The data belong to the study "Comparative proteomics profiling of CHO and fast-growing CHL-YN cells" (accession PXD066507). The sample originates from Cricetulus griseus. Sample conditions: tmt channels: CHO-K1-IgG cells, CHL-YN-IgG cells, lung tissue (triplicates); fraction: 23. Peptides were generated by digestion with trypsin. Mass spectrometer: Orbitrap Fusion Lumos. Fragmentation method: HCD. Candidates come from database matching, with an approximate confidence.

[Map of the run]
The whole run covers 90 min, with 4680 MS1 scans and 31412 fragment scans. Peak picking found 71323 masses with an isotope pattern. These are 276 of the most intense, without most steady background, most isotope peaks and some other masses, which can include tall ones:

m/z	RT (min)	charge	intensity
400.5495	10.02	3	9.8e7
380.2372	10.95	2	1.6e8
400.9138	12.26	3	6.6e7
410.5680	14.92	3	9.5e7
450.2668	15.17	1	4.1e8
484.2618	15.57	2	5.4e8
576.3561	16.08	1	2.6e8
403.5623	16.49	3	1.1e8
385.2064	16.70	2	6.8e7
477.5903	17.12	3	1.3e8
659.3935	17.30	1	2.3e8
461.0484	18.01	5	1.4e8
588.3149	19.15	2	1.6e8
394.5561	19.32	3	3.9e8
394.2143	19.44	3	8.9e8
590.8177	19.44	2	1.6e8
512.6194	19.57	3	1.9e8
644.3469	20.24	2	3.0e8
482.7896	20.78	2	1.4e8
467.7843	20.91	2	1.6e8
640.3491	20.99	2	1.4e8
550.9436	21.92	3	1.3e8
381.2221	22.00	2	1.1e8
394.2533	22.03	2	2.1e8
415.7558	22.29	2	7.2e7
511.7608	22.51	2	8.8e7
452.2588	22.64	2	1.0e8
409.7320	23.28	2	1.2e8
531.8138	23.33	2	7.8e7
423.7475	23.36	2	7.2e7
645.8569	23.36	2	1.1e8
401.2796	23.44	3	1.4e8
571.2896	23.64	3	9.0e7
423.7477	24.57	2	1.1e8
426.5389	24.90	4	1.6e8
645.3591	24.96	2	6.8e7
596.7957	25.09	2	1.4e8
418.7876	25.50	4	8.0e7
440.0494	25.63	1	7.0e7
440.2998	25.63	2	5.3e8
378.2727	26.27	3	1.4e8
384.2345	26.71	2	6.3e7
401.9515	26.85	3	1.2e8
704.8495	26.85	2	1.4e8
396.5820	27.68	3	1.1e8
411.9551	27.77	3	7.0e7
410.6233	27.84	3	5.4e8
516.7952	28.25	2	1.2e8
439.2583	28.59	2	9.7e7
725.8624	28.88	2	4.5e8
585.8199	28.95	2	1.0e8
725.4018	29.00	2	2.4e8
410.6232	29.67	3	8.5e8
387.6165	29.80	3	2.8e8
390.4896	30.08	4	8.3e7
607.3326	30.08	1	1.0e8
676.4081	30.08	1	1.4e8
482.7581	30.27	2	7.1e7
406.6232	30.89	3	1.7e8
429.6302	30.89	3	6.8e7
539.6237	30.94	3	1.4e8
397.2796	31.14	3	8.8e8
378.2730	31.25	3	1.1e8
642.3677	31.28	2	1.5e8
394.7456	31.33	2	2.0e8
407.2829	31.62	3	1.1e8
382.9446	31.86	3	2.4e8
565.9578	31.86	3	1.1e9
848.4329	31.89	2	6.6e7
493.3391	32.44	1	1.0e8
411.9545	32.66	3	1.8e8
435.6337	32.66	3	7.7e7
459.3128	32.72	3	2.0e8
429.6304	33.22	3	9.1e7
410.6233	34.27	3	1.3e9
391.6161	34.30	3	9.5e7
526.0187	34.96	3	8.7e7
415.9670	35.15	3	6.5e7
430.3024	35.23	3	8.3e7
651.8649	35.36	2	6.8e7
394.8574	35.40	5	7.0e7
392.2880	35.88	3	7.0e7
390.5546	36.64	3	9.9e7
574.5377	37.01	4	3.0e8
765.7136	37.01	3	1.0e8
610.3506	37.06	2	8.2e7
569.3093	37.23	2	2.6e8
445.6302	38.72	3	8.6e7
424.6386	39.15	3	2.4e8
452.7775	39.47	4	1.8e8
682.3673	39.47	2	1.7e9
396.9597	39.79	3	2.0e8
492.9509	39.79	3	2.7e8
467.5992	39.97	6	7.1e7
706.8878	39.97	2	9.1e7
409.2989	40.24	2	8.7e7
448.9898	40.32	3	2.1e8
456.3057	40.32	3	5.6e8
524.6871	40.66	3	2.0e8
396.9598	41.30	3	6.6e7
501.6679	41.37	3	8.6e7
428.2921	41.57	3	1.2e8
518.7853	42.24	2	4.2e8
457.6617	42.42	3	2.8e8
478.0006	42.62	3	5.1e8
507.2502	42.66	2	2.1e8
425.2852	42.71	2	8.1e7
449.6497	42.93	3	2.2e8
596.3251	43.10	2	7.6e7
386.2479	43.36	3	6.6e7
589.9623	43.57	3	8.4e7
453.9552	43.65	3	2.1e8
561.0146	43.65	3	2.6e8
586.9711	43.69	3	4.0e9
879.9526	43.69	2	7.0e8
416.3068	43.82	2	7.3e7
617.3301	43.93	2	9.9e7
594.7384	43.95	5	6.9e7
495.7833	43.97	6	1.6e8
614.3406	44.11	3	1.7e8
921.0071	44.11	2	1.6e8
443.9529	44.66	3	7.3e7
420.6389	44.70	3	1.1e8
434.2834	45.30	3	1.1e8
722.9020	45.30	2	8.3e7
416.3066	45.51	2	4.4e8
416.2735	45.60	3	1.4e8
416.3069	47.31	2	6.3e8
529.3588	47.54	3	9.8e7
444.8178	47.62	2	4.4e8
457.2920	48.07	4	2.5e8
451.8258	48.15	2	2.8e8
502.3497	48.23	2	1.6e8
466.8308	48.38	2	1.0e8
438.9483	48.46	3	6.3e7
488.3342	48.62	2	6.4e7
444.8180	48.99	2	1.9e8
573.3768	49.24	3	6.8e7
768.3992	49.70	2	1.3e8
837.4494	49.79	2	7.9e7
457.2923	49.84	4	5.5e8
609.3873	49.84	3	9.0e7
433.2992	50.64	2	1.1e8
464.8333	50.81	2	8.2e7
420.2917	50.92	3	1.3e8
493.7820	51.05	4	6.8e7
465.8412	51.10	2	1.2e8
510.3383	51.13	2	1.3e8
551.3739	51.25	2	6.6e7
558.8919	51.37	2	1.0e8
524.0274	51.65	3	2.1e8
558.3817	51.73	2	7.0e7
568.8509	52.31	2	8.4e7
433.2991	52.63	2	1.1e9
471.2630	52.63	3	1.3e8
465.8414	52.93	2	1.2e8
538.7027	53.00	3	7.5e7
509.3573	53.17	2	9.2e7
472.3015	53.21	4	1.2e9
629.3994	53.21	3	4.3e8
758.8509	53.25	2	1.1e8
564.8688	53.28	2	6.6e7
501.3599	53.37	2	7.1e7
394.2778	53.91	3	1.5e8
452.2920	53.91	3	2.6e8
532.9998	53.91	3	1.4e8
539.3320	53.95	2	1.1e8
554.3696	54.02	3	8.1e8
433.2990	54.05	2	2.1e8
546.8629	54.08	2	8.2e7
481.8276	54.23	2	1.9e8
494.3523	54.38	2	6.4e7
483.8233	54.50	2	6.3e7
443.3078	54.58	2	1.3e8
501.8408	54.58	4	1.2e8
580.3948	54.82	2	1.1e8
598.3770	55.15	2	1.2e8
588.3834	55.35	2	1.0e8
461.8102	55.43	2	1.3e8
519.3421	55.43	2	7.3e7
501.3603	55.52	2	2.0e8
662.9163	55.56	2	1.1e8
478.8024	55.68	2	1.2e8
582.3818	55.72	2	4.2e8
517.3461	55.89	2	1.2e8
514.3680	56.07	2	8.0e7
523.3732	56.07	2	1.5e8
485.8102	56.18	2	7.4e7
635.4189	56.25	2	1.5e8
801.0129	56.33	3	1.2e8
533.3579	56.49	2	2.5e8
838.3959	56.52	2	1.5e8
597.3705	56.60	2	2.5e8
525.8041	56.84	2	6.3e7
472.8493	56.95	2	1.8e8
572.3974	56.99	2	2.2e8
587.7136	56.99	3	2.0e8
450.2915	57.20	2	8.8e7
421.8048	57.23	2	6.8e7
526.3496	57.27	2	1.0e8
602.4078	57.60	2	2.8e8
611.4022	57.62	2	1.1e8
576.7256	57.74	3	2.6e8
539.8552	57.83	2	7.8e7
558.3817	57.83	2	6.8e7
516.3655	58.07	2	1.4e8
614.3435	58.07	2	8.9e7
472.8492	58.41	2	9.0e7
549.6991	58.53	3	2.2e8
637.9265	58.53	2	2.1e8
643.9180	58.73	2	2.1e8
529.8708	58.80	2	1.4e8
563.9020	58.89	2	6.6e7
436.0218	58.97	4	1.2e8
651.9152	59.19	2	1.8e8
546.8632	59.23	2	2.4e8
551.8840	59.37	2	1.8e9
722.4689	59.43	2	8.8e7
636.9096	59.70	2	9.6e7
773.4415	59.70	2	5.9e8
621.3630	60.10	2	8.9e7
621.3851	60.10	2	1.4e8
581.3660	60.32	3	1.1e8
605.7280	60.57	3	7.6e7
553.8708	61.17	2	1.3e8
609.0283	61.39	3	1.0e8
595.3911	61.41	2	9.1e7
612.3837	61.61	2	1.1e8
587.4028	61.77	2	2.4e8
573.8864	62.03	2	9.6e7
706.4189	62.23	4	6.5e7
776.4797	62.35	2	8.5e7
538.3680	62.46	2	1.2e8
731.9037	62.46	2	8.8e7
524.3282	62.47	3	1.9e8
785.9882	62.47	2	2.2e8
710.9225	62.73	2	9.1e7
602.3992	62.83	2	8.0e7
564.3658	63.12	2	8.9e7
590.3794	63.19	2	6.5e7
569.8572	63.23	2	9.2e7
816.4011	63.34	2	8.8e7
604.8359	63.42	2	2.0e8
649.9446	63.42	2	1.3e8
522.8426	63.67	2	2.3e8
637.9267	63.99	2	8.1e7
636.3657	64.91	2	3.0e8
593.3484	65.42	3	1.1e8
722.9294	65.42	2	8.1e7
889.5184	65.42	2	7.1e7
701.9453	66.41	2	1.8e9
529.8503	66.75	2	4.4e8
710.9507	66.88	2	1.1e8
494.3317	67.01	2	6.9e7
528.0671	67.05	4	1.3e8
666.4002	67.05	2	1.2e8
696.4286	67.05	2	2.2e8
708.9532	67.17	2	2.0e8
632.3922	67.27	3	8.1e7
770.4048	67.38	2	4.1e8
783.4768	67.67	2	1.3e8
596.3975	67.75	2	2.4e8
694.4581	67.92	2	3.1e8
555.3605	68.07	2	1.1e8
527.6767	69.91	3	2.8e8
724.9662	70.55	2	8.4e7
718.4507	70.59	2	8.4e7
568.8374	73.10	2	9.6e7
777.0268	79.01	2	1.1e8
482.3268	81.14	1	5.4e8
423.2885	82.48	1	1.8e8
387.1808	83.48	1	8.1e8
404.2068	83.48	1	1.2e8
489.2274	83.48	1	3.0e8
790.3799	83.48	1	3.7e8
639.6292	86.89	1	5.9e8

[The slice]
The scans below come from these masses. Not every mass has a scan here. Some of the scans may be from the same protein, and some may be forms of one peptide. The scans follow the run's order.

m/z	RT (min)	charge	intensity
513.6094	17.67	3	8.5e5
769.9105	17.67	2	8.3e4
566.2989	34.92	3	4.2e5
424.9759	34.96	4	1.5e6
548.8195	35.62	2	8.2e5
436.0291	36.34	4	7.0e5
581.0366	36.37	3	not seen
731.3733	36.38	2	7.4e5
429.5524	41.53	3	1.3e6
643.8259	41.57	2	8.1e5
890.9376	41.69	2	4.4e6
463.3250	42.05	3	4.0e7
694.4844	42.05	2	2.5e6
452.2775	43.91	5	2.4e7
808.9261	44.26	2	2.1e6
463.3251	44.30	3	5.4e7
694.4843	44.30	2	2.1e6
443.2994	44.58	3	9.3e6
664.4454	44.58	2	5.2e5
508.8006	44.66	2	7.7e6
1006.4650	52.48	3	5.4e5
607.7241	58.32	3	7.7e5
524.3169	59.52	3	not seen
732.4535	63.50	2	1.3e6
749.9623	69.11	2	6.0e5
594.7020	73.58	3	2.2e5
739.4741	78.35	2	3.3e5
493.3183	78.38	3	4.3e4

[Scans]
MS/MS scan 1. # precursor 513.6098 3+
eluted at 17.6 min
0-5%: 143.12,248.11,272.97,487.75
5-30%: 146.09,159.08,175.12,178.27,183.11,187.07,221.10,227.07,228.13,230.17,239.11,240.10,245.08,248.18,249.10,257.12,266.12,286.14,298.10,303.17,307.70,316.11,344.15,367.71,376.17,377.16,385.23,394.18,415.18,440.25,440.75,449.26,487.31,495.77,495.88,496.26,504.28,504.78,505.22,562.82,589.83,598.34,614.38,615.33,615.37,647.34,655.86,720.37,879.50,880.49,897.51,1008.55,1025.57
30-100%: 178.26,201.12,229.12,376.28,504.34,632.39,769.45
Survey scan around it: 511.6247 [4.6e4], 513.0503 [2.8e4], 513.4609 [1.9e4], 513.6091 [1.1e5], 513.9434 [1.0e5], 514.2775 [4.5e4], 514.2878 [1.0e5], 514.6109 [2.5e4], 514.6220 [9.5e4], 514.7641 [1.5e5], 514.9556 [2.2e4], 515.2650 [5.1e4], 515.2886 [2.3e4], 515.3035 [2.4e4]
Candidates:
* VEDAVQQHQQK(+229.16) (0.99)
From: ATPase family AAA domain-containing protein 3A (LOC100772005, G3I432)
Fragment matches:
- 376.28: y1
- 504.34: y2
- 632.39: y3
- 769.45: y4
- 385.23: y4^2+
- 897.51: y5
- 449.26: y5^2+
- 1025.57: y6
- 562.82: y7^2+
- 598.34: y8^2+
- 655.86: y9^2+
- 720.37: y10^2+
- 229.12: b2
- 344.15: b3
- 415.18: b4
- 487.31: y2-NH3
- 614.38: y3-H2O
- 615.37: y3-NH3
- 880.49: y5-NH3
- 440.75: y5-NH3^2+
- 1008.55: y6-NH3
- 504.78: y6-NH3^2+
- 589.83: y8-NH3^2+
- 647.34: y9-NH3^2+
- 201.12: a2
- 159.08: DA-CO internal
- 187.07: DA internal
- 227.07: ED-H2O internal
- 228.13: VQ internal
- 245.08: ED internal
- 257.12: QQ internal
- 266.12: QH internal
- 286.14: DAV internal
- 298.10: EDA-H2O internal
- 316.11: EDA internal
- 394.18: QQH internal
- 230.17: cleaved tag

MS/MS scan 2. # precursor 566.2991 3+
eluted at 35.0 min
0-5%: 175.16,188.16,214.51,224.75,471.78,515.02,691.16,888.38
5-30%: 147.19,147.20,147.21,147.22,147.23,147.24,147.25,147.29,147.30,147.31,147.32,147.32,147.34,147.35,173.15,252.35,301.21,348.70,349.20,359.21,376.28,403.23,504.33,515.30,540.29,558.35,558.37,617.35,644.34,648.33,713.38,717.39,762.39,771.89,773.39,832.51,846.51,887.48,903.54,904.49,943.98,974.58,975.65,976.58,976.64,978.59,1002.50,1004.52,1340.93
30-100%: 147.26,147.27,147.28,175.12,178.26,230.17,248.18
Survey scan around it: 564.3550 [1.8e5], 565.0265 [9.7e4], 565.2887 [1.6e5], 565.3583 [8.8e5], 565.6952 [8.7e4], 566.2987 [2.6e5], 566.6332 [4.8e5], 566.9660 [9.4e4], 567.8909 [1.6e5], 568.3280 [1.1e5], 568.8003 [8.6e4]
Candidates:
* (+229.16)-EGVEEIDRHVER (0.90)
From: Pre-mRNA-splicing factor 38B (Prpf38b, A0A061INW6)
Fragment matches:
- 175.12: y1
- 403.23: y3
- 540.29: y4
- 348.70: y5^2+
- 359.21: b1
- 515.30: b3
- 644.34: b4
- 773.39: b5
- 230.17: cleaved tag

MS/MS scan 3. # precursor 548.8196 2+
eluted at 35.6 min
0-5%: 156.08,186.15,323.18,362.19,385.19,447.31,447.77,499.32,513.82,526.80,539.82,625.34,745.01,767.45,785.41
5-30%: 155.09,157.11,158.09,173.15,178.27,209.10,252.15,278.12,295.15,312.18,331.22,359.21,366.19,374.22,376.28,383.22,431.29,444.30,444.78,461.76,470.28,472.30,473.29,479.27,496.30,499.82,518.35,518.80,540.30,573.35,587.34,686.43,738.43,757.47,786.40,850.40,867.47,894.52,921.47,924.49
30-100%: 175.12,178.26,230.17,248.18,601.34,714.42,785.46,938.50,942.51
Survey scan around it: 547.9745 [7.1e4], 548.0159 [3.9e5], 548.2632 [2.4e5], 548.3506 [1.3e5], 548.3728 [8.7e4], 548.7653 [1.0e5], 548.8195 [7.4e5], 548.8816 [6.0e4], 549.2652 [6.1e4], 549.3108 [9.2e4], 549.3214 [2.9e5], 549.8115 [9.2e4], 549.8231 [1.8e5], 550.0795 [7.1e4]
Candidates:
* (+229.16)-ELELAHR (0.99)
From: RNA polymerase-associated protein CTR9 homolog (Ctr9, G3HYL1)
Fragment matches:
- 175.12: y1
- 312.18: y2
- 383.22: y3
- 496.30: y4
- 625.34: y5
- 738.43: y6
- 359.21: b1
- 472.30: b2
- 601.34: b3
- 714.42: b4
- 785.46: b5
- 461.76: b6^2+
- 157.11: y1-H2O
- 158.09: y1-NH3
- 295.15: y2-NH3
- 366.19: y3-NH3
- 479.27: y4-NH3
- 767.45: b5-H2O
- 331.22: a1
- 444.30: a2
- 573.35: a3
- 686.43: a4
- 757.47: a5
- 539.82: prec-H2O^2+
- 540.30: prec-NH3^2+
- 209.10: AH internal
- 230.17: cleaved tag

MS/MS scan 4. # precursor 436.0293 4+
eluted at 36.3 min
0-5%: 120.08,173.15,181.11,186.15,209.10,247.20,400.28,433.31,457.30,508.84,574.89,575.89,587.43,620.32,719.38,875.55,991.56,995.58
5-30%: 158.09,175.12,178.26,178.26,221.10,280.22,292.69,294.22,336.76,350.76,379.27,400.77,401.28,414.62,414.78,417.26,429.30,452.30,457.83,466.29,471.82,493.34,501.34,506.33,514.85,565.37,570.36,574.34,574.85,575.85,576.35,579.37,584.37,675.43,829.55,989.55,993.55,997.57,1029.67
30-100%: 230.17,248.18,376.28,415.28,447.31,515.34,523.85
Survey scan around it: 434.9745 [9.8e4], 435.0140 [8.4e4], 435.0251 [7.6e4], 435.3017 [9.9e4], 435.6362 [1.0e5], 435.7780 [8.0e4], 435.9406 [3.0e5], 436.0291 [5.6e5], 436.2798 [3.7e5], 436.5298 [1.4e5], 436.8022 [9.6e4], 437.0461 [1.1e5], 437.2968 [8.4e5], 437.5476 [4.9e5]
Candidates:
* (+229.16)-K(+229.16)IEISQHAK(+229.16) (0.99)
From: Large ribosomal subunit protein eL43 (Rpl37a, G3H3Z5)
Fragment matches:
- 376.28: y1
- 447.31: y2
- 584.37: y3
- 292.69: y3^2+
- 587.43: b1
- 294.22: b1^2+
- 350.76: b2^2+
- 829.55: b3
- 415.28: b3^2+
- 471.82: b4^2+
- 1029.67: b5
- 515.34: b5^2+
- 579.37: b6^2+
- 429.30: y2-H2O
- 506.33: b5-H2O^2+
- 570.36: b6-H2O^2+
- 181.11: HA-CO internal
- 209.10: HA internal
- 230.17: cleaved tag

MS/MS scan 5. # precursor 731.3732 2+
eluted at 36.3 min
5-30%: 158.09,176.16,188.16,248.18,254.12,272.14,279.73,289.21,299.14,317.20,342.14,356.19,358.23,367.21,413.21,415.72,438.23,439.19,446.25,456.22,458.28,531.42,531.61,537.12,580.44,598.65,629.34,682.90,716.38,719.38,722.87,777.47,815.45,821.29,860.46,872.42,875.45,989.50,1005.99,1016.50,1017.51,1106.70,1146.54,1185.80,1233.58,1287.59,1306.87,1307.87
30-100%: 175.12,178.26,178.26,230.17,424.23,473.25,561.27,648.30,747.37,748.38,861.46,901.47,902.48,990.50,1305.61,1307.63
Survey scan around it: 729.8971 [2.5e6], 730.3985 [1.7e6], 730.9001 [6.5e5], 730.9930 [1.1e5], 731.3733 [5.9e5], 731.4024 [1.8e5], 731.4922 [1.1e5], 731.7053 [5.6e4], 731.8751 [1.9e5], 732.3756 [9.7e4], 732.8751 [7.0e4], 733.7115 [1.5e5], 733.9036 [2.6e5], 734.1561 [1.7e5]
Candidates:
* (+229.16)-SEDSVLEPSNR (0.99)
From: Collagen alpha-5(VI) chain (Col6a5, A0A9J7K716)
Fragment matches:
- 175.12: y1
- 473.25: y4
- 901.47: y8
- 1016.50: y9
- 317.20: b1
- 446.25: b2
- 561.27: b3
- 648.30: b4
- 747.37: b5
- 860.46: b6
- 989.50: b7
- 158.09: y1-NH3
- 272.14: y2-NH3
- 456.22: y4-NH3
- 289.21: a1
- 719.38: a5
- 722.87: prec-NH3^2+
- 299.14: PSN internal
- 230.17: cleaved tag

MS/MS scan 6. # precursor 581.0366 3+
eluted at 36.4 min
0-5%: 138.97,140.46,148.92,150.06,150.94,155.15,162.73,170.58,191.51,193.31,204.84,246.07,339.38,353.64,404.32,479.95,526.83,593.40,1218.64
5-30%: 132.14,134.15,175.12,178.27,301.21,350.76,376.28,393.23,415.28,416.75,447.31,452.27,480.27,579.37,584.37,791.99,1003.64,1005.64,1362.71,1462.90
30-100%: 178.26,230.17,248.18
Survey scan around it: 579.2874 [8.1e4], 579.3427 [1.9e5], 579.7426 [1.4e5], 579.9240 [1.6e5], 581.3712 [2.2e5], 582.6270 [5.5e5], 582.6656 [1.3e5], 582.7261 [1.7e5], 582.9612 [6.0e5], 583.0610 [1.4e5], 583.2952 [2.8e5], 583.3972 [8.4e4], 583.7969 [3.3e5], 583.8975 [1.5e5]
The same neutral mass as scan 4, in a different charge state and at about the same time. The peaks in common include that scan's b2^2+, b3^2+, b6^2+, y1, y2 and y3.
Candidates:
* (+229.16)-K(+229.16)IEISQHAK(+229.16) (0.90)
From: Large ribosomal subunit protein eL43 (Rpl37a, G3H3Z5)
Fragment matches:
- 376.28: y1
- 447.31: y2
- 584.37: y3
- 350.76: b2^2+
- 415.28: b3^2+
- 579.37: b6^2+
- 230.17: cleaved tag

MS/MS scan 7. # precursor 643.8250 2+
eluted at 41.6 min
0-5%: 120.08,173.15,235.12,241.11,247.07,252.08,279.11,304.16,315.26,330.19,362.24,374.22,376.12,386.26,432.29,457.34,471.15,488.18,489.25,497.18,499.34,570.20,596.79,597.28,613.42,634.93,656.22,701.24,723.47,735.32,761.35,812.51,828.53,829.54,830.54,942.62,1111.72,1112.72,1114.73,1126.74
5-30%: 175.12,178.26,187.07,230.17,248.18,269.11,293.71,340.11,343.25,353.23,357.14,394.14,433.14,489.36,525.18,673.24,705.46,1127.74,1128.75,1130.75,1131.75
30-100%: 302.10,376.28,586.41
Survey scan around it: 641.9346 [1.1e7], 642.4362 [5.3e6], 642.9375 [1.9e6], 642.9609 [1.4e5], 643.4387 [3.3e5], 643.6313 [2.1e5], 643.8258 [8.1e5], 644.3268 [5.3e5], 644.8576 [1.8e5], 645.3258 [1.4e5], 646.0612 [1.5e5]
Candidates:
* GEDMMHPLK(+229.16) (0.99)
From: DnaJ homolog subfamily A member 2 (Dnaja2, A0A8C2MJR1)
Fragment matches:
- 376.28: y1
- 489.36: y2
- 586.41: y3
- 723.47: y4
- 362.24: y4^2+
- 187.07: b2
- 302.10: b3
- 433.14: b4
- 701.24: b6
- 705.46: y4-H2O
- 673.24: a6
- 235.12: HP internal
- 241.11: MH-CO internal
- 247.07: DM internal
- 269.11: MH internal
- 376.12: EDM internal
- 230.17: cleaved tag

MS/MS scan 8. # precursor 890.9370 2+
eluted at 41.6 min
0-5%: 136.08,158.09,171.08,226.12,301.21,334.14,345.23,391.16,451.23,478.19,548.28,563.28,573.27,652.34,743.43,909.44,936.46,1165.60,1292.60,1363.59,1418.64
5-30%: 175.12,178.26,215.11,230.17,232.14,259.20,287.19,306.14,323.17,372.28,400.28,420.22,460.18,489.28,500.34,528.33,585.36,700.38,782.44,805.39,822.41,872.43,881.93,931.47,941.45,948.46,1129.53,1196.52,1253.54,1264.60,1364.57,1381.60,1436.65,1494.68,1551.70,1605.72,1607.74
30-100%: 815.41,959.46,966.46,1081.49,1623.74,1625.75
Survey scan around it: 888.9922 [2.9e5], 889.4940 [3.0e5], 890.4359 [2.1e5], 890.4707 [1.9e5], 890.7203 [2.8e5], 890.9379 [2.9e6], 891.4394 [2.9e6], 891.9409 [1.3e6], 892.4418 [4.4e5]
Candidates:
* (+229.16)-GLQGDDGSP(+15.99)GYGSIGR (0.75)
From: a variant or close relative of Collagen alpha-5(VI) chain (Col6a5, A0A9J7K716), if the peptide is right
Fragment matches:
- 175.12: y1
- 232.14: y2
- 345.23: y3
- 489.28: y5
- 652.34: y6
- 822.41: y8
- 909.44: y9
- 966.46: y10
- 1081.49: y11
- 1196.52: y12
- 1253.54: y13
- 1381.60: y14
- 1494.68: y15
- 287.19: b1
- 400.28: b2
- 528.33: b3
- 585.36: b4
- 700.38: b5
- 815.41: b6
- 872.43: b7
- 959.46: b8
- 1129.53: b10
- 1292.60: b11
- 1436.65: b13
- 158.09: y1-NH3
- 215.11: y2-NH3
- 805.39: y8-NH3
- 948.46: y10-H2O
- 1363.59: y14-H2O
- 1364.57: y14-NH3
- 941.45: b8-H2O
- 1418.64: b13-H2O
- 259.20: a1
- 372.28: a2
- 500.34: a3
- 931.47: a8
- 1264.60: a11
- 881.93: prec-H2O^2+
- 171.08: P(+15.99)G internal
- 334.14: P(+15.99)GY internal
- 391.16: P(+15.99)GYG internal
- 478.19: P(+15.99)GYGS internal
- 136.08: imm Y
- 230.17: cleaved tag

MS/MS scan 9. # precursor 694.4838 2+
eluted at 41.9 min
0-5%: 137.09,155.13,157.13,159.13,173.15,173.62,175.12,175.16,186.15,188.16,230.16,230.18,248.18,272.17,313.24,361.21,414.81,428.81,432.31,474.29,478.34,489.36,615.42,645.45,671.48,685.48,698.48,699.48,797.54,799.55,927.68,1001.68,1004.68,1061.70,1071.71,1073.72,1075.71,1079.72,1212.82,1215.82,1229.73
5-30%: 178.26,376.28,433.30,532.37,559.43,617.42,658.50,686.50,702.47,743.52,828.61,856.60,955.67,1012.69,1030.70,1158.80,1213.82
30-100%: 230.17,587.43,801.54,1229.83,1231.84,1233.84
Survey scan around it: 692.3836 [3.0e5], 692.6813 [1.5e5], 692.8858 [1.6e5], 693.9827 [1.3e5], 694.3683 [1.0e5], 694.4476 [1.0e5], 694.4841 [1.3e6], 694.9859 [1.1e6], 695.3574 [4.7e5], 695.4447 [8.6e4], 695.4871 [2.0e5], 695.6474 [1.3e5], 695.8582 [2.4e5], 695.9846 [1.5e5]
Candidates:
* (+229.16)-K(+229.16)VGIVGK(+229.16) (0.99)
From: Large ribosomal subunit protein eL43 (Rpl37a, G3H3Z5)
Fragment matches:
- 376.28: y1
- 433.30: y2
- 532.37: y3
- 645.45: y4
- 702.47: y5
- 801.54: y6
- 587.43: b1
- 686.50: b2
- 743.52: b3
- 856.60: b4
- 428.81: b4^2+
- 955.67: b5
- 478.34: b5^2+
- 1012.69: b6
- 559.43: a1
- 658.50: a2
- 828.61: a4
- 927.68: a5
- 685.48: prec-H2O^2+
- 230.17: cleaved tag

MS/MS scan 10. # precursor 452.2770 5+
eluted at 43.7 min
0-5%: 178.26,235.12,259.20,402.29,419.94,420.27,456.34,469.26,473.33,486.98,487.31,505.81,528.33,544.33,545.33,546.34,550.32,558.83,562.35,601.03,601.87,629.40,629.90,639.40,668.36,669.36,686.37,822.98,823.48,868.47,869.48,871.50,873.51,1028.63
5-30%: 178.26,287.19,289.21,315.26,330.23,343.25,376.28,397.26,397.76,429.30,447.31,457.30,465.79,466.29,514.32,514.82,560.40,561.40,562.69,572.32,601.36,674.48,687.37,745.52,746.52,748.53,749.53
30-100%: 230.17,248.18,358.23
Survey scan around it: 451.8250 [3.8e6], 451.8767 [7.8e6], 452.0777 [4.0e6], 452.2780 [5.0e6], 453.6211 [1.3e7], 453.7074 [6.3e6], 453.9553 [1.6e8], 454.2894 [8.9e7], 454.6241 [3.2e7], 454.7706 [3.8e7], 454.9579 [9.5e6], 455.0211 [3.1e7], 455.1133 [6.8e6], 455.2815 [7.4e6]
Candidates: unknown

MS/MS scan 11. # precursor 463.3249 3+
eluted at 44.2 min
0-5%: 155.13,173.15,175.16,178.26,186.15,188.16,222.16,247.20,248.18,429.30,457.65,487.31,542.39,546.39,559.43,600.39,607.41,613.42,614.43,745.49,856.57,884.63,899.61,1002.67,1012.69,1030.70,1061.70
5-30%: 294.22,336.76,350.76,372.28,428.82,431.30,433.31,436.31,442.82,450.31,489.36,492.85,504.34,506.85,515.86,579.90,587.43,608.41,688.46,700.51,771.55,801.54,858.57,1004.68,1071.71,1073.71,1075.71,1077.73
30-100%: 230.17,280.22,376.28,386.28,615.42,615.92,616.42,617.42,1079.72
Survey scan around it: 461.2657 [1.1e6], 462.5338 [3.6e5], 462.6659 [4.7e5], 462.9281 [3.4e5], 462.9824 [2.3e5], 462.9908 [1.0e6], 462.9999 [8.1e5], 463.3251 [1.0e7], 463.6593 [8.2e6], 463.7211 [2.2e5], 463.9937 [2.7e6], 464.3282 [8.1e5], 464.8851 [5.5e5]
Candidates:
* (+229.16)-K(+229.16)LAGALK(+229.16) (0.20)
* (+229.16)-K(+229.16)ALGALK(+229.16) (0.15)
These differ by one swap of neighbours.
Fragment matches for the first candidate:
- 376.28: y1
- 489.36: y2
- 617.42: y4
- 688.46: y5
- 801.54: y6
- 587.43: b1
- 294.22: b1^2+
- 700.51: b2
- 350.76: b2^2+
- 771.55: b3
- 386.28: b3^2+
- 899.61: b5
- 450.31: b5^2+
- 1012.69: b6
- 506.85: b6^2+
- 542.39: y3-H2O
- 600.39: y4-NH3
- 559.43: a1
- 457.65: prec-NH3^3+
- 230.17: cleaved tag

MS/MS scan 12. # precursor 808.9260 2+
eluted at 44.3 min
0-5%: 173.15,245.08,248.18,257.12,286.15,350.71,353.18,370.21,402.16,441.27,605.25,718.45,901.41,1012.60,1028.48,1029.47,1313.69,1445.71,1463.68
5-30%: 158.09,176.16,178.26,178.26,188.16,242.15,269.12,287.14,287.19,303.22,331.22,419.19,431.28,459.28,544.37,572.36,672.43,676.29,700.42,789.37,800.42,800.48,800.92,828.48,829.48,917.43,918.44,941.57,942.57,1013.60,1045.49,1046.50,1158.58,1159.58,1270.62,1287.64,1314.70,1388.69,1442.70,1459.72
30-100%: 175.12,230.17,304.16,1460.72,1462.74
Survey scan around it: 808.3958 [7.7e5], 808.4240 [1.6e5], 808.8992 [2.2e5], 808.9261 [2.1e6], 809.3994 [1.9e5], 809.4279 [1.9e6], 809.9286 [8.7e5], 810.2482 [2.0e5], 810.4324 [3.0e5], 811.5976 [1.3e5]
Candidates:
* (+229.16)-TQLQQIAGEDER (0.99)
From: Collagen alpha-5(VI) chain (Col6a5, A0A9J7K716)
Fragment matches:
- 175.12: y1
- 304.16: y2
- 419.19: y3
- 605.25: y5
- 676.29: y6
- 789.37: y7
- 917.43: y8
- 1045.49: y9
- 1158.58: y10
- 331.22: b1
- 459.28: b2
- 572.36: b3
- 700.42: b4
- 828.48: b5
- 941.57: b6
- 1012.60: b7
- 1313.69: b10
- 158.09: y1-NH3
- 286.15: y2-H2O
- 287.14: y2-NH3
- 402.16: y3-NH3
- 441.27: b2-H2O
- 303.22: a1
- 431.28: a2
- 544.37: a3
- 672.43: a4
- 800.48: a5
- 242.15: QL internal
- 245.08: ED internal
- 257.12: QQ internal
- 370.21: QLQ internal
- 230.17: cleaved tag
- 918.44: y8 isotope

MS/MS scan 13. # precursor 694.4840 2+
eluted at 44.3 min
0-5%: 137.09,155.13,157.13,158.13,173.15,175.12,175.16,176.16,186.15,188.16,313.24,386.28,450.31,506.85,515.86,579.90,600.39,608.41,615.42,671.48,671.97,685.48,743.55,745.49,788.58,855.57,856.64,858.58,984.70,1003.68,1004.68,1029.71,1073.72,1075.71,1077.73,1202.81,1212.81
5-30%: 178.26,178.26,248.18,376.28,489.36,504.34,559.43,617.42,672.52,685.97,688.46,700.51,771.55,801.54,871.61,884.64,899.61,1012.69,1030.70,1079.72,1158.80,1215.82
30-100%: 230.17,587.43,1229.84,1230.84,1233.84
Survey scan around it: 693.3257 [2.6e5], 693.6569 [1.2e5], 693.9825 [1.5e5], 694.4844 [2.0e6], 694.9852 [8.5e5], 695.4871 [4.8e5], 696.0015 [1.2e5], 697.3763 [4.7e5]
Candidates: none found

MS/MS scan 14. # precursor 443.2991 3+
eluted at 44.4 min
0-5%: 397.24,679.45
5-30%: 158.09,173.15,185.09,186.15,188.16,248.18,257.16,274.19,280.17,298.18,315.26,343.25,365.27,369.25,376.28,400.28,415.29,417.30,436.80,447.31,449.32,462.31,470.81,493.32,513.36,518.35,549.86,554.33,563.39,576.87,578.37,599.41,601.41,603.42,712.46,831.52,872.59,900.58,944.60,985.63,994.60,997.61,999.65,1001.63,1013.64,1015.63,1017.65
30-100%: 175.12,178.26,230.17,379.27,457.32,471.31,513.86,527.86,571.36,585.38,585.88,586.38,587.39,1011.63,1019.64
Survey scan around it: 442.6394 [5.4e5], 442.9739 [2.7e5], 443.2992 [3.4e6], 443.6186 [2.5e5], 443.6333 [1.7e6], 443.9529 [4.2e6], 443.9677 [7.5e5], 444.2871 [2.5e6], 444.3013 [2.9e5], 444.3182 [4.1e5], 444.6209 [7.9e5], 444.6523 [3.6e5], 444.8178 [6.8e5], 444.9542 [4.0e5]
Candidates:
* (+229.16)-LGK(+229.16)PSLVR (0.99)
From: ATPase family AAA domain-containing protein 3A (LOC100772005, G3I432)
Fragment matches:
- 175.12: y1
- 274.19: y2
- 571.36: y5
- 985.63: y7
- 493.32: y7^2+
- 343.25: b1
- 400.28: b2
- 379.27: b3^2+
- 471.31: b5^2+
- 527.86: b6^2+
- 158.09: y1-NH3
- 257.16: y2-NH3
- 554.33: y5-NH3
- 462.31: b5-H2O^2+
- 315.26: a1
- 280.17: PSL-H2O internal
- 298.18: PSL internal
- 397.24: PSLV internal
- 230.17: cleaved tag

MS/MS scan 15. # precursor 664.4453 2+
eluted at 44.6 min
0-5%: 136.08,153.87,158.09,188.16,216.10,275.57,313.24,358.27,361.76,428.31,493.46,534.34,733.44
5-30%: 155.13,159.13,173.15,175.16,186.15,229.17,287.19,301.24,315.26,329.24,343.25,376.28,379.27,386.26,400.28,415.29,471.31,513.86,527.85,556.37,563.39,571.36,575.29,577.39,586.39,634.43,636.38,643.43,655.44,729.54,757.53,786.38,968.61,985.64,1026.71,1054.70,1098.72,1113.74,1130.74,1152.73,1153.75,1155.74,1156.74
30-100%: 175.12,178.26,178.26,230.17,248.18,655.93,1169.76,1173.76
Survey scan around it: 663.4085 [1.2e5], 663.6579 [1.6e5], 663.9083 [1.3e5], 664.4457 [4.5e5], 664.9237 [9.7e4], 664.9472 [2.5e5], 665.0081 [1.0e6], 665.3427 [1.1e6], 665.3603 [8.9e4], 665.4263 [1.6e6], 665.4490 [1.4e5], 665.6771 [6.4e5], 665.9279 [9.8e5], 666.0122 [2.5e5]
Same neutral mass as scan 14, in a different charge state and at about the same time. Recurring here: that scan's b1, b2, b5^2+, b6^2+, y1, y5 and y7.
Candidates:
* (+229.16)-LGK(+229.16)PSLVR (0.95)
From: ATPase family AAA domain-containing protein 3A (LOC100772005, G3I432)
Fragment matches:
- 175.12: y1
- 571.36: y5
- 985.64: y7
- 343.25: b1
- 400.28: b2
- 757.53: b3
- 471.31: b5^2+
- 1054.70: b6
- 527.85: b6^2+
- 577.39: b7^2+
- 158.09: y1-NH3
- 968.61: y7-NH3
- 315.26: a1
- 729.54: a3
- 1026.71: a6
- 655.44: prec-H2O^2+
- 655.93: prec-NH3^2+
- 230.17: cleaved tag

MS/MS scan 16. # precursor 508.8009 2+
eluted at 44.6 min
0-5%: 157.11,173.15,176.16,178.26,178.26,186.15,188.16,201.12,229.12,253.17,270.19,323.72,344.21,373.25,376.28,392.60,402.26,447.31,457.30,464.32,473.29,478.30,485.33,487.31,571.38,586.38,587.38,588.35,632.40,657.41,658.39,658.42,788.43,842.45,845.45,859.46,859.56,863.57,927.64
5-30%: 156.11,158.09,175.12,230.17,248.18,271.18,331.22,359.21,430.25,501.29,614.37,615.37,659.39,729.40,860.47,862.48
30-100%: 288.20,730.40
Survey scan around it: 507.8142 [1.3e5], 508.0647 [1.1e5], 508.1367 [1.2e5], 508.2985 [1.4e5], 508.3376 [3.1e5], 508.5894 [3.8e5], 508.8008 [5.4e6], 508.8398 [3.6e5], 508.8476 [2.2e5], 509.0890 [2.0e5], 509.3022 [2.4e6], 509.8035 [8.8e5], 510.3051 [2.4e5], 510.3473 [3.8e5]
Candidates:
* (+229.16)-EAALDLR (0.99)
From: Collagen alpha-5(VI) chain (Col6a5, A0A9J7K716)
Fragment matches:
- 175.12: y1
- 288.20: y2
- 658.39: y6
- 359.21: b1
- 430.25: b2
- 501.29: b3
- 614.37: b4
- 729.40: b5
- 157.11: y1-H2O
- 158.09: y1-NH3
- 270.19: y2-H2O
- 271.18: y2-NH3
- 331.22: a1
- 402.26: a2
- 473.29: a3
- 586.38: a4
- 201.12: LD-CO internal
- 229.12: LD internal
- 230.17: cleaved tag

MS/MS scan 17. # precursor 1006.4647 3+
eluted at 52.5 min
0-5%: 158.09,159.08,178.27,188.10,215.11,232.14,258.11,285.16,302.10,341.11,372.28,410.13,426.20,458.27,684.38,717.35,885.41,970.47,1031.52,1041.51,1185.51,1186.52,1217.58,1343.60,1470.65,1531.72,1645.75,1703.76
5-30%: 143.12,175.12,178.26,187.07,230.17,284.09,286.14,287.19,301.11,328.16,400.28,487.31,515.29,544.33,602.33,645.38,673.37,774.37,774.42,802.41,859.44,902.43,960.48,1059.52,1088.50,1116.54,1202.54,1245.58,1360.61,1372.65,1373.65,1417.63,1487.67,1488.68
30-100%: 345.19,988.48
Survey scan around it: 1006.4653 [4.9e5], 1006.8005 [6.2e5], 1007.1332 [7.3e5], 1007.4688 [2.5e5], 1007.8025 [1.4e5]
Candidates:
* (+229.16)-GLSGEEGEAGEDGIDGLNGEQGDSGIP(+15.99)GR (0.90)
From: a variant or close relative of Collagen alpha-5(VI) chain (Col6a5, A0A9J7K716)
Fragment matches:
- 175.12: y1
- 232.14: y2
- 345.19: y3
- 458.27: y4
- 515.29: y5
- 602.33: y6
- 717.35: y7
- 774.37: y8
- 902.43: y9
- 1088.50: y11
- 1202.54: y12
- 1372.65: y14
- 1487.67: y15
- 287.19: b1
- 400.28: b2
- 487.31: b3
- 544.33: b4
- 673.37: b5
- 802.41: b6
- 859.44: b7
- 988.48: b8
- 1059.52: b9
- 1116.54: b10
- 1245.58: b11
- 1360.61: b12
- 1417.63: b13
- 1645.75: b15
- 158.09: y1-NH3
- 215.11: y2-NH3
- 328.16: y3-NH3
- 885.41: y9-NH3
- 1185.51: y12-NH3
- 1470.65: y15-NH3
- 970.47: b8-H2O
- 1041.51: b9-H2O
- 372.28: a2
- 645.38: a5
- 774.42: a6
- 960.48: a8
- 1031.52: a9
- 1217.58: a11
- 159.08: GE-CO internal
- 187.07: GE internal
- 258.11: EQ internal
- 284.09: GED-H2O internal
- 285.16: GLN internal
- 286.14: DGI internal
- 301.11: NGE internal
- 302.10: GED internal
- 230.17: cleaved tag
- 1186.52: y12-NH3 isotope
- 1373.65: y14 isotope
- 1488.68: y15 isotope

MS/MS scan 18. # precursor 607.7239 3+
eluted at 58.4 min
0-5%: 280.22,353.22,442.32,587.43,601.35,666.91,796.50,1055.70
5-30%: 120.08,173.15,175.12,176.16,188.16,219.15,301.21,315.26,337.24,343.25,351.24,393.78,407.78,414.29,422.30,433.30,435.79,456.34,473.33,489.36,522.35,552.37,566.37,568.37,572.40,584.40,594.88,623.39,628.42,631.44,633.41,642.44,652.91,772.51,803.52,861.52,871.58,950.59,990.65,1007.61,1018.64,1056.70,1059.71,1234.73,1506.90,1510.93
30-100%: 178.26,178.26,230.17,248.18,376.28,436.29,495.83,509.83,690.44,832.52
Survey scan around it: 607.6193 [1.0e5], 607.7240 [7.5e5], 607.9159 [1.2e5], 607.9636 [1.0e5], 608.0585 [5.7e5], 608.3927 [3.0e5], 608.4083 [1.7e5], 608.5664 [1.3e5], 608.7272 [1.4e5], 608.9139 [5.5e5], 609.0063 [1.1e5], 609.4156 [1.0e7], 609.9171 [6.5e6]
Candidates:
* (+229.16)-K(+229.16)NLGFIGGSLK(+229.16) (0.99)
From: Collagen alpha-5(VI) chain (Col6a5, A0A9J7K716)
Fragment matches:
- 376.28: y1
- 489.36: y2
- 633.41: y4
- 690.44: y5
- 803.52: y6
- 950.59: y7
- 1007.61: y8
- 1234.73: y10
- 587.43: b1
- 351.24: b2^2+
- 407.78: b3^2+
- 871.58: b4
- 436.29: b4^2+
- 1018.64: b5
- 509.83: b5^2+
- 566.37: b6^2+
- 594.88: b7^2+
- 623.39: b8^2+
- 666.91: b9^2+
- 990.65: a5
- 120.08: imm F
- 230.17: cleaved tag

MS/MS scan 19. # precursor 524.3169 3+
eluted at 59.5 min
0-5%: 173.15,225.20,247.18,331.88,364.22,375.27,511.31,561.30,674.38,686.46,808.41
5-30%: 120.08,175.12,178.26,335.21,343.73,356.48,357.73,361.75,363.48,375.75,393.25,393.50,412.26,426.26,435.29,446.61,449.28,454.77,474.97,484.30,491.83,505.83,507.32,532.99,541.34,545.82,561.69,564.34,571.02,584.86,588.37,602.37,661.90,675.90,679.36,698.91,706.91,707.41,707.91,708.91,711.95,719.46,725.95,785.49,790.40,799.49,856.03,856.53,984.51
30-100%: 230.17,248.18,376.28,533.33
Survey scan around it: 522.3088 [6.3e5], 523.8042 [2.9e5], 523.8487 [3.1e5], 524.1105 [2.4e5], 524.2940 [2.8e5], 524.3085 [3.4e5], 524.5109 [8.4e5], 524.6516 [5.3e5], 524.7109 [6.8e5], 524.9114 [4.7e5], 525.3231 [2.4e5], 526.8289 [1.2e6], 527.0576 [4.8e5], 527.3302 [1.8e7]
Candidates:
* (+229.16)-K(+229.16)YFLASLDR (0.90)
From: RNA polymerase-associated protein CTR9 homolog (Ctr9, G3HYL1)
Fragment matches:
- 175.12: y1
- 561.30: y5
- 674.38: y6
- 984.51: y8
- 375.75: b2^2+
- 449.28: b3^2+
- 505.83: b4^2+
- 541.34: b5^2+
- 584.86: b6^2+
- 698.91: b8^2+
- 120.08: imm F
- 230.17: cleaved tag

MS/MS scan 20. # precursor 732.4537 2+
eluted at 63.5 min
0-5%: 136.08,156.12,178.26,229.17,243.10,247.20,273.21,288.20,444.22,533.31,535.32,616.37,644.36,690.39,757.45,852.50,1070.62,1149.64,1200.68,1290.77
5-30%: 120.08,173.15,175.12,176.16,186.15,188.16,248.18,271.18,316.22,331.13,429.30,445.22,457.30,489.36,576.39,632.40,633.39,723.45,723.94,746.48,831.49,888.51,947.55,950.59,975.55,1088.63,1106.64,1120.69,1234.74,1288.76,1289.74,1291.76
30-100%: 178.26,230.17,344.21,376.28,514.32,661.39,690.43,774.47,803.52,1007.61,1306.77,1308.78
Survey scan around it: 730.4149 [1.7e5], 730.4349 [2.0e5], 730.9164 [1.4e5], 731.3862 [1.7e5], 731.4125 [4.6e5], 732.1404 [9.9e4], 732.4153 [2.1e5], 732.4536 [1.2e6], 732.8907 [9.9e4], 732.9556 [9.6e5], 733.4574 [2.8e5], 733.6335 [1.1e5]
Relative to scan 18, this peptide measures about 357.26 Da lighter. Recurring here: scan 18's y1, y2, y5, y6, y7 and y8. Moved by the same mass: that scan's b4 to 514.32 (b3 here), b5 to 661.39 (b4 here).
Candidates:
* (+229.16)-NLGFIGGSLK(+229.16) (0.99)
From: Collagen alpha-5(VI) chain (Col6a5, A0A9J7K716)
Fragment matches:
- 376.28: y1
- 489.36: y2
- 576.39: y3
- 690.43: y5
- 803.52: y6
- 950.59: y7
- 1007.61: y8
- 1120.69: y9
- 344.21: b1
- 457.30: b2
- 514.32: b3
- 661.39: b4
- 774.47: b5
- 831.49: b6
- 888.51: b7
- 975.55: b8
- 1088.63: b9
- 644.36: b4-NH3
- 757.45: b5-NH3
- 1070.62: b9-H2O
- 316.22: a1
- 429.30: a2
- 633.39: a4
- 746.48: a5
- 947.55: a8
- 723.45: prec-H2O^2+
- 723.94: prec-NH3^2+
- 120.08: imm F
- 230.17: cleaved tag

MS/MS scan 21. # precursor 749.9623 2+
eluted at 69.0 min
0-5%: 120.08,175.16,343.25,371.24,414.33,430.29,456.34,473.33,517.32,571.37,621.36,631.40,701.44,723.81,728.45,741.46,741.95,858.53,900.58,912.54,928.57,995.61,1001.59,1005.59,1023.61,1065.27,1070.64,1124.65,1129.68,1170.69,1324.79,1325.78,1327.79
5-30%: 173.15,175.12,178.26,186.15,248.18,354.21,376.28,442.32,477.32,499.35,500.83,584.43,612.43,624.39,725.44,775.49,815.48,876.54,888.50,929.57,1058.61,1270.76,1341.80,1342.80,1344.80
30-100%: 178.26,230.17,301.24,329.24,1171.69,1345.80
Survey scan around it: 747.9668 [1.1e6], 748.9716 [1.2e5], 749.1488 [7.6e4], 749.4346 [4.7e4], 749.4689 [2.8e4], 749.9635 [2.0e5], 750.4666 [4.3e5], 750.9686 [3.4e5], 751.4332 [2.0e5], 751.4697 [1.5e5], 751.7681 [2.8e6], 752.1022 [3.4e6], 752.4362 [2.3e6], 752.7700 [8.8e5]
Candidates:
* (+229.16)-VTSLANLISPVR (0.99)
From: Neuroepithelial cell-transforming gene 1 protein isoform X1 (Net1, A0A9J7JFQ3)
Fragment matches:
- 175.12: y1
- 371.24: y3
- 1170.69: y11
- 329.24: b1
- 430.29: b2
- 517.32: b3
- 701.44: b5
- 815.48: b6
- 928.57: b7
- 354.21: y3-NH3
- 301.24: a1
- 900.58: a7
- 230.17: cleaved tag
Likely interfering peptide: (+229.16)-VLGIYTFTK(+229.16) (2+, m/z 750.47): y1 376.28, b2 442.32, y2 477.32, b3 499.35, b4 612.43, y3 624.39, y4 725.44, b5 775.49, b6 876.54, y5 888.50, y6 1001.59, b7 1023.61, y7 1058.61, b8 1124.65, y8 1171.69

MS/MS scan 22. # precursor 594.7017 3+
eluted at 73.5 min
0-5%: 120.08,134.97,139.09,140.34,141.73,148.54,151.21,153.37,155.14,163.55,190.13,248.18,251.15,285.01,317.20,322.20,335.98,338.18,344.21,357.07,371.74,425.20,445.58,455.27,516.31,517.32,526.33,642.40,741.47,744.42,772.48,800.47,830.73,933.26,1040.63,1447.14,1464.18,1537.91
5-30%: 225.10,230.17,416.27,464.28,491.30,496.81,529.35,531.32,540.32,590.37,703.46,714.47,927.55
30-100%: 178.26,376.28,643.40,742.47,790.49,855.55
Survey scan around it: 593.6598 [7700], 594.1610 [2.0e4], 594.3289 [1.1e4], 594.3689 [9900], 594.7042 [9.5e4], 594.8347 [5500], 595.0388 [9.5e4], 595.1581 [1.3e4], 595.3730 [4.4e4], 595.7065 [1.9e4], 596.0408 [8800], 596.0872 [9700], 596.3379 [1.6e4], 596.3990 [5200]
Candidates: no confident match

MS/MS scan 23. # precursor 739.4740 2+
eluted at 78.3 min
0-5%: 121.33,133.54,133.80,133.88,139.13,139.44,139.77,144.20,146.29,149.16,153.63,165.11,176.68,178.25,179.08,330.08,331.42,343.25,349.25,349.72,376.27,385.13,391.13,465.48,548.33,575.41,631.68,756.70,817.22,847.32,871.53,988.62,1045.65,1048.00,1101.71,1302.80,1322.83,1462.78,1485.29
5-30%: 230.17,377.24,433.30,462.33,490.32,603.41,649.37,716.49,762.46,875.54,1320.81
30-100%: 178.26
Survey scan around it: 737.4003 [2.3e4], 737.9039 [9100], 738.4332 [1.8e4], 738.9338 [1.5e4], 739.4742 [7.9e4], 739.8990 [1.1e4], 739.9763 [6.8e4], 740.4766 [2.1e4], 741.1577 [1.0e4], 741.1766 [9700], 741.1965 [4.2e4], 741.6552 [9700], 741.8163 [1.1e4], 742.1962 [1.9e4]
Candidates:
* (+229.16)-FLILLTDGK(+229.16) (0.99)
From: Collagen alpha-5(VI) chain (Col6a5, A0A9J7K716)
Fragment matches:
- 376.27: y1
- 433.30: y2
- 548.33: y3
- 649.37: y4
- 762.46: y5
- 875.54: y6
- 988.62: y7
- 1101.71: y8
- 377.24: b1
- 490.32: b2
- 603.41: b3
- 716.49: b4
- 1045.65: b7
- 349.25: a1
- 462.33: a2
- 575.41: a3
- 230.17: cleaved tag

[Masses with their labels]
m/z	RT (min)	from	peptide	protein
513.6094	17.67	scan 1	VEDAVQQHQQK(+229.16)	ATPase family AAA domain-containing protein 3A (G3I432)
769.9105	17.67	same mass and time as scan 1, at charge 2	VEDAVQQHQQK(+229.16)	ATPase family AAA domain-containing protein 3A (G3I432)
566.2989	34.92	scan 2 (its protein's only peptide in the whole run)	(+229.16)-EGVEEIDRHVER	Prpf38b (rests on one peptide)
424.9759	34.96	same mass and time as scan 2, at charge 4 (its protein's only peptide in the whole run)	(+229.16)-EGVEEIDRHVER	Prpf38b (rests on one peptide)
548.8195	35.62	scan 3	(+229.16)-ELELAHR	Ctr9
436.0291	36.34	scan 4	(+229.16)-K(+229.16)IEISQHAK(+229.16)	Rpl37a
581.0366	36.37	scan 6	(+229.16)-K(+229.16)IEISQHAK(+229.16)	Rpl37a
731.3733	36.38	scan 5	(+229.16)-SEDSVLEPSNR	Col6a5
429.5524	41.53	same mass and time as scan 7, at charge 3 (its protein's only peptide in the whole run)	GEDMMHPLK(+229.16)	Dnaja2 (rests on one peptide)
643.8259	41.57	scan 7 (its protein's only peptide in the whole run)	GEDMMHPLK(+229.16)	Dnaja2 (rests on one peptide)
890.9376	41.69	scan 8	(+229.16)-GLQGDDGSP(+15.99)GYGSIGR (uncertain)	a variant or close relative of Col6a5, if the peptide is right
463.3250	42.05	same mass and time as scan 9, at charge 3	(+229.16)-K(+229.16)VGIVGK(+229.16)	Rpl37a
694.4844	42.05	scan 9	(+229.16)-K(+229.16)VGIVGK(+229.16)	Rpl37a
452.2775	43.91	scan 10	unlabelled	-
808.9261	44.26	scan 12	(+229.16)-TQLQQIAGEDER	Col6a5
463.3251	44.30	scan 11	(+229.16)-K(+229.16)LAGALK(+229.16) (only a guess)	-
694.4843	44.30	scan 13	unlabelled	-
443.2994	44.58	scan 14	(+229.16)-LGK(+229.16)PSLVR	ATPase family AAA domain-containing protein 3A (G3I432)
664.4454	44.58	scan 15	(+229.16)-LGK(+229.16)PSLVR	ATPase family AAA domain-containing protein 3A (G3I432)
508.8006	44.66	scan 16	(+229.16)-EAALDLR	Col6a5
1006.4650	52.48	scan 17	(+229.16)-GLSGEEGEAGEDGIDGLNGEQGDSGIP(+15.99)GR	a variant or close relative of Col6a5
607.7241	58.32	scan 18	(+229.16)-K(+229.16)NLGFIGGSLK(+229.16)	Col6a5
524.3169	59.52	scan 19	(+229.16)-K(+229.16)YFLASLDR	Ctr9
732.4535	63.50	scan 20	(+229.16)-NLGFIGGSLK(+229.16)	Col6a5
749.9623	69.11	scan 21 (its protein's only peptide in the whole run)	(+229.16)-VTSLANLISPVR	Net1 (rests on one peptide)
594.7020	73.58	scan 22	unlabelled	-
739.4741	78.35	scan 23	(+229.16)-FLILLTDGK(+229.16)	Col6a5
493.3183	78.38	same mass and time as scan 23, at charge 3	(+229.16)-FLILLTDGK(+229.16)	Col6a5

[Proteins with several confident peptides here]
- Scans 1, 14 and 15: 2 peptides of ATPase family AAA domain-containing protein 3A (LOC100772005, G3I432). These scans cover residues 279-286 and 558-568 of its 587 residues.
- Scans 3 and 19: 2 peptides of RNA polymerase-associated protein CTR9 homolog (Ctr9, G3HYL1). These scans cover residues 472-480 and 785-791 of its 1171 residues.
- Scans 4, 6 and 9: 2 peptides of Large ribosomal subunit protein eL43 (Rpl37a, G3H3Z5). These scans cover residues 7-13 and 28-36 of its 92 residues.
- Scans 5, 12, 16, 17, 18, 20 and 23: 7 peptides of Collagen alpha-5(VI) chain (Col6a5, A0A9J7K716) or of its close relatives. Scan 8 may belong here too.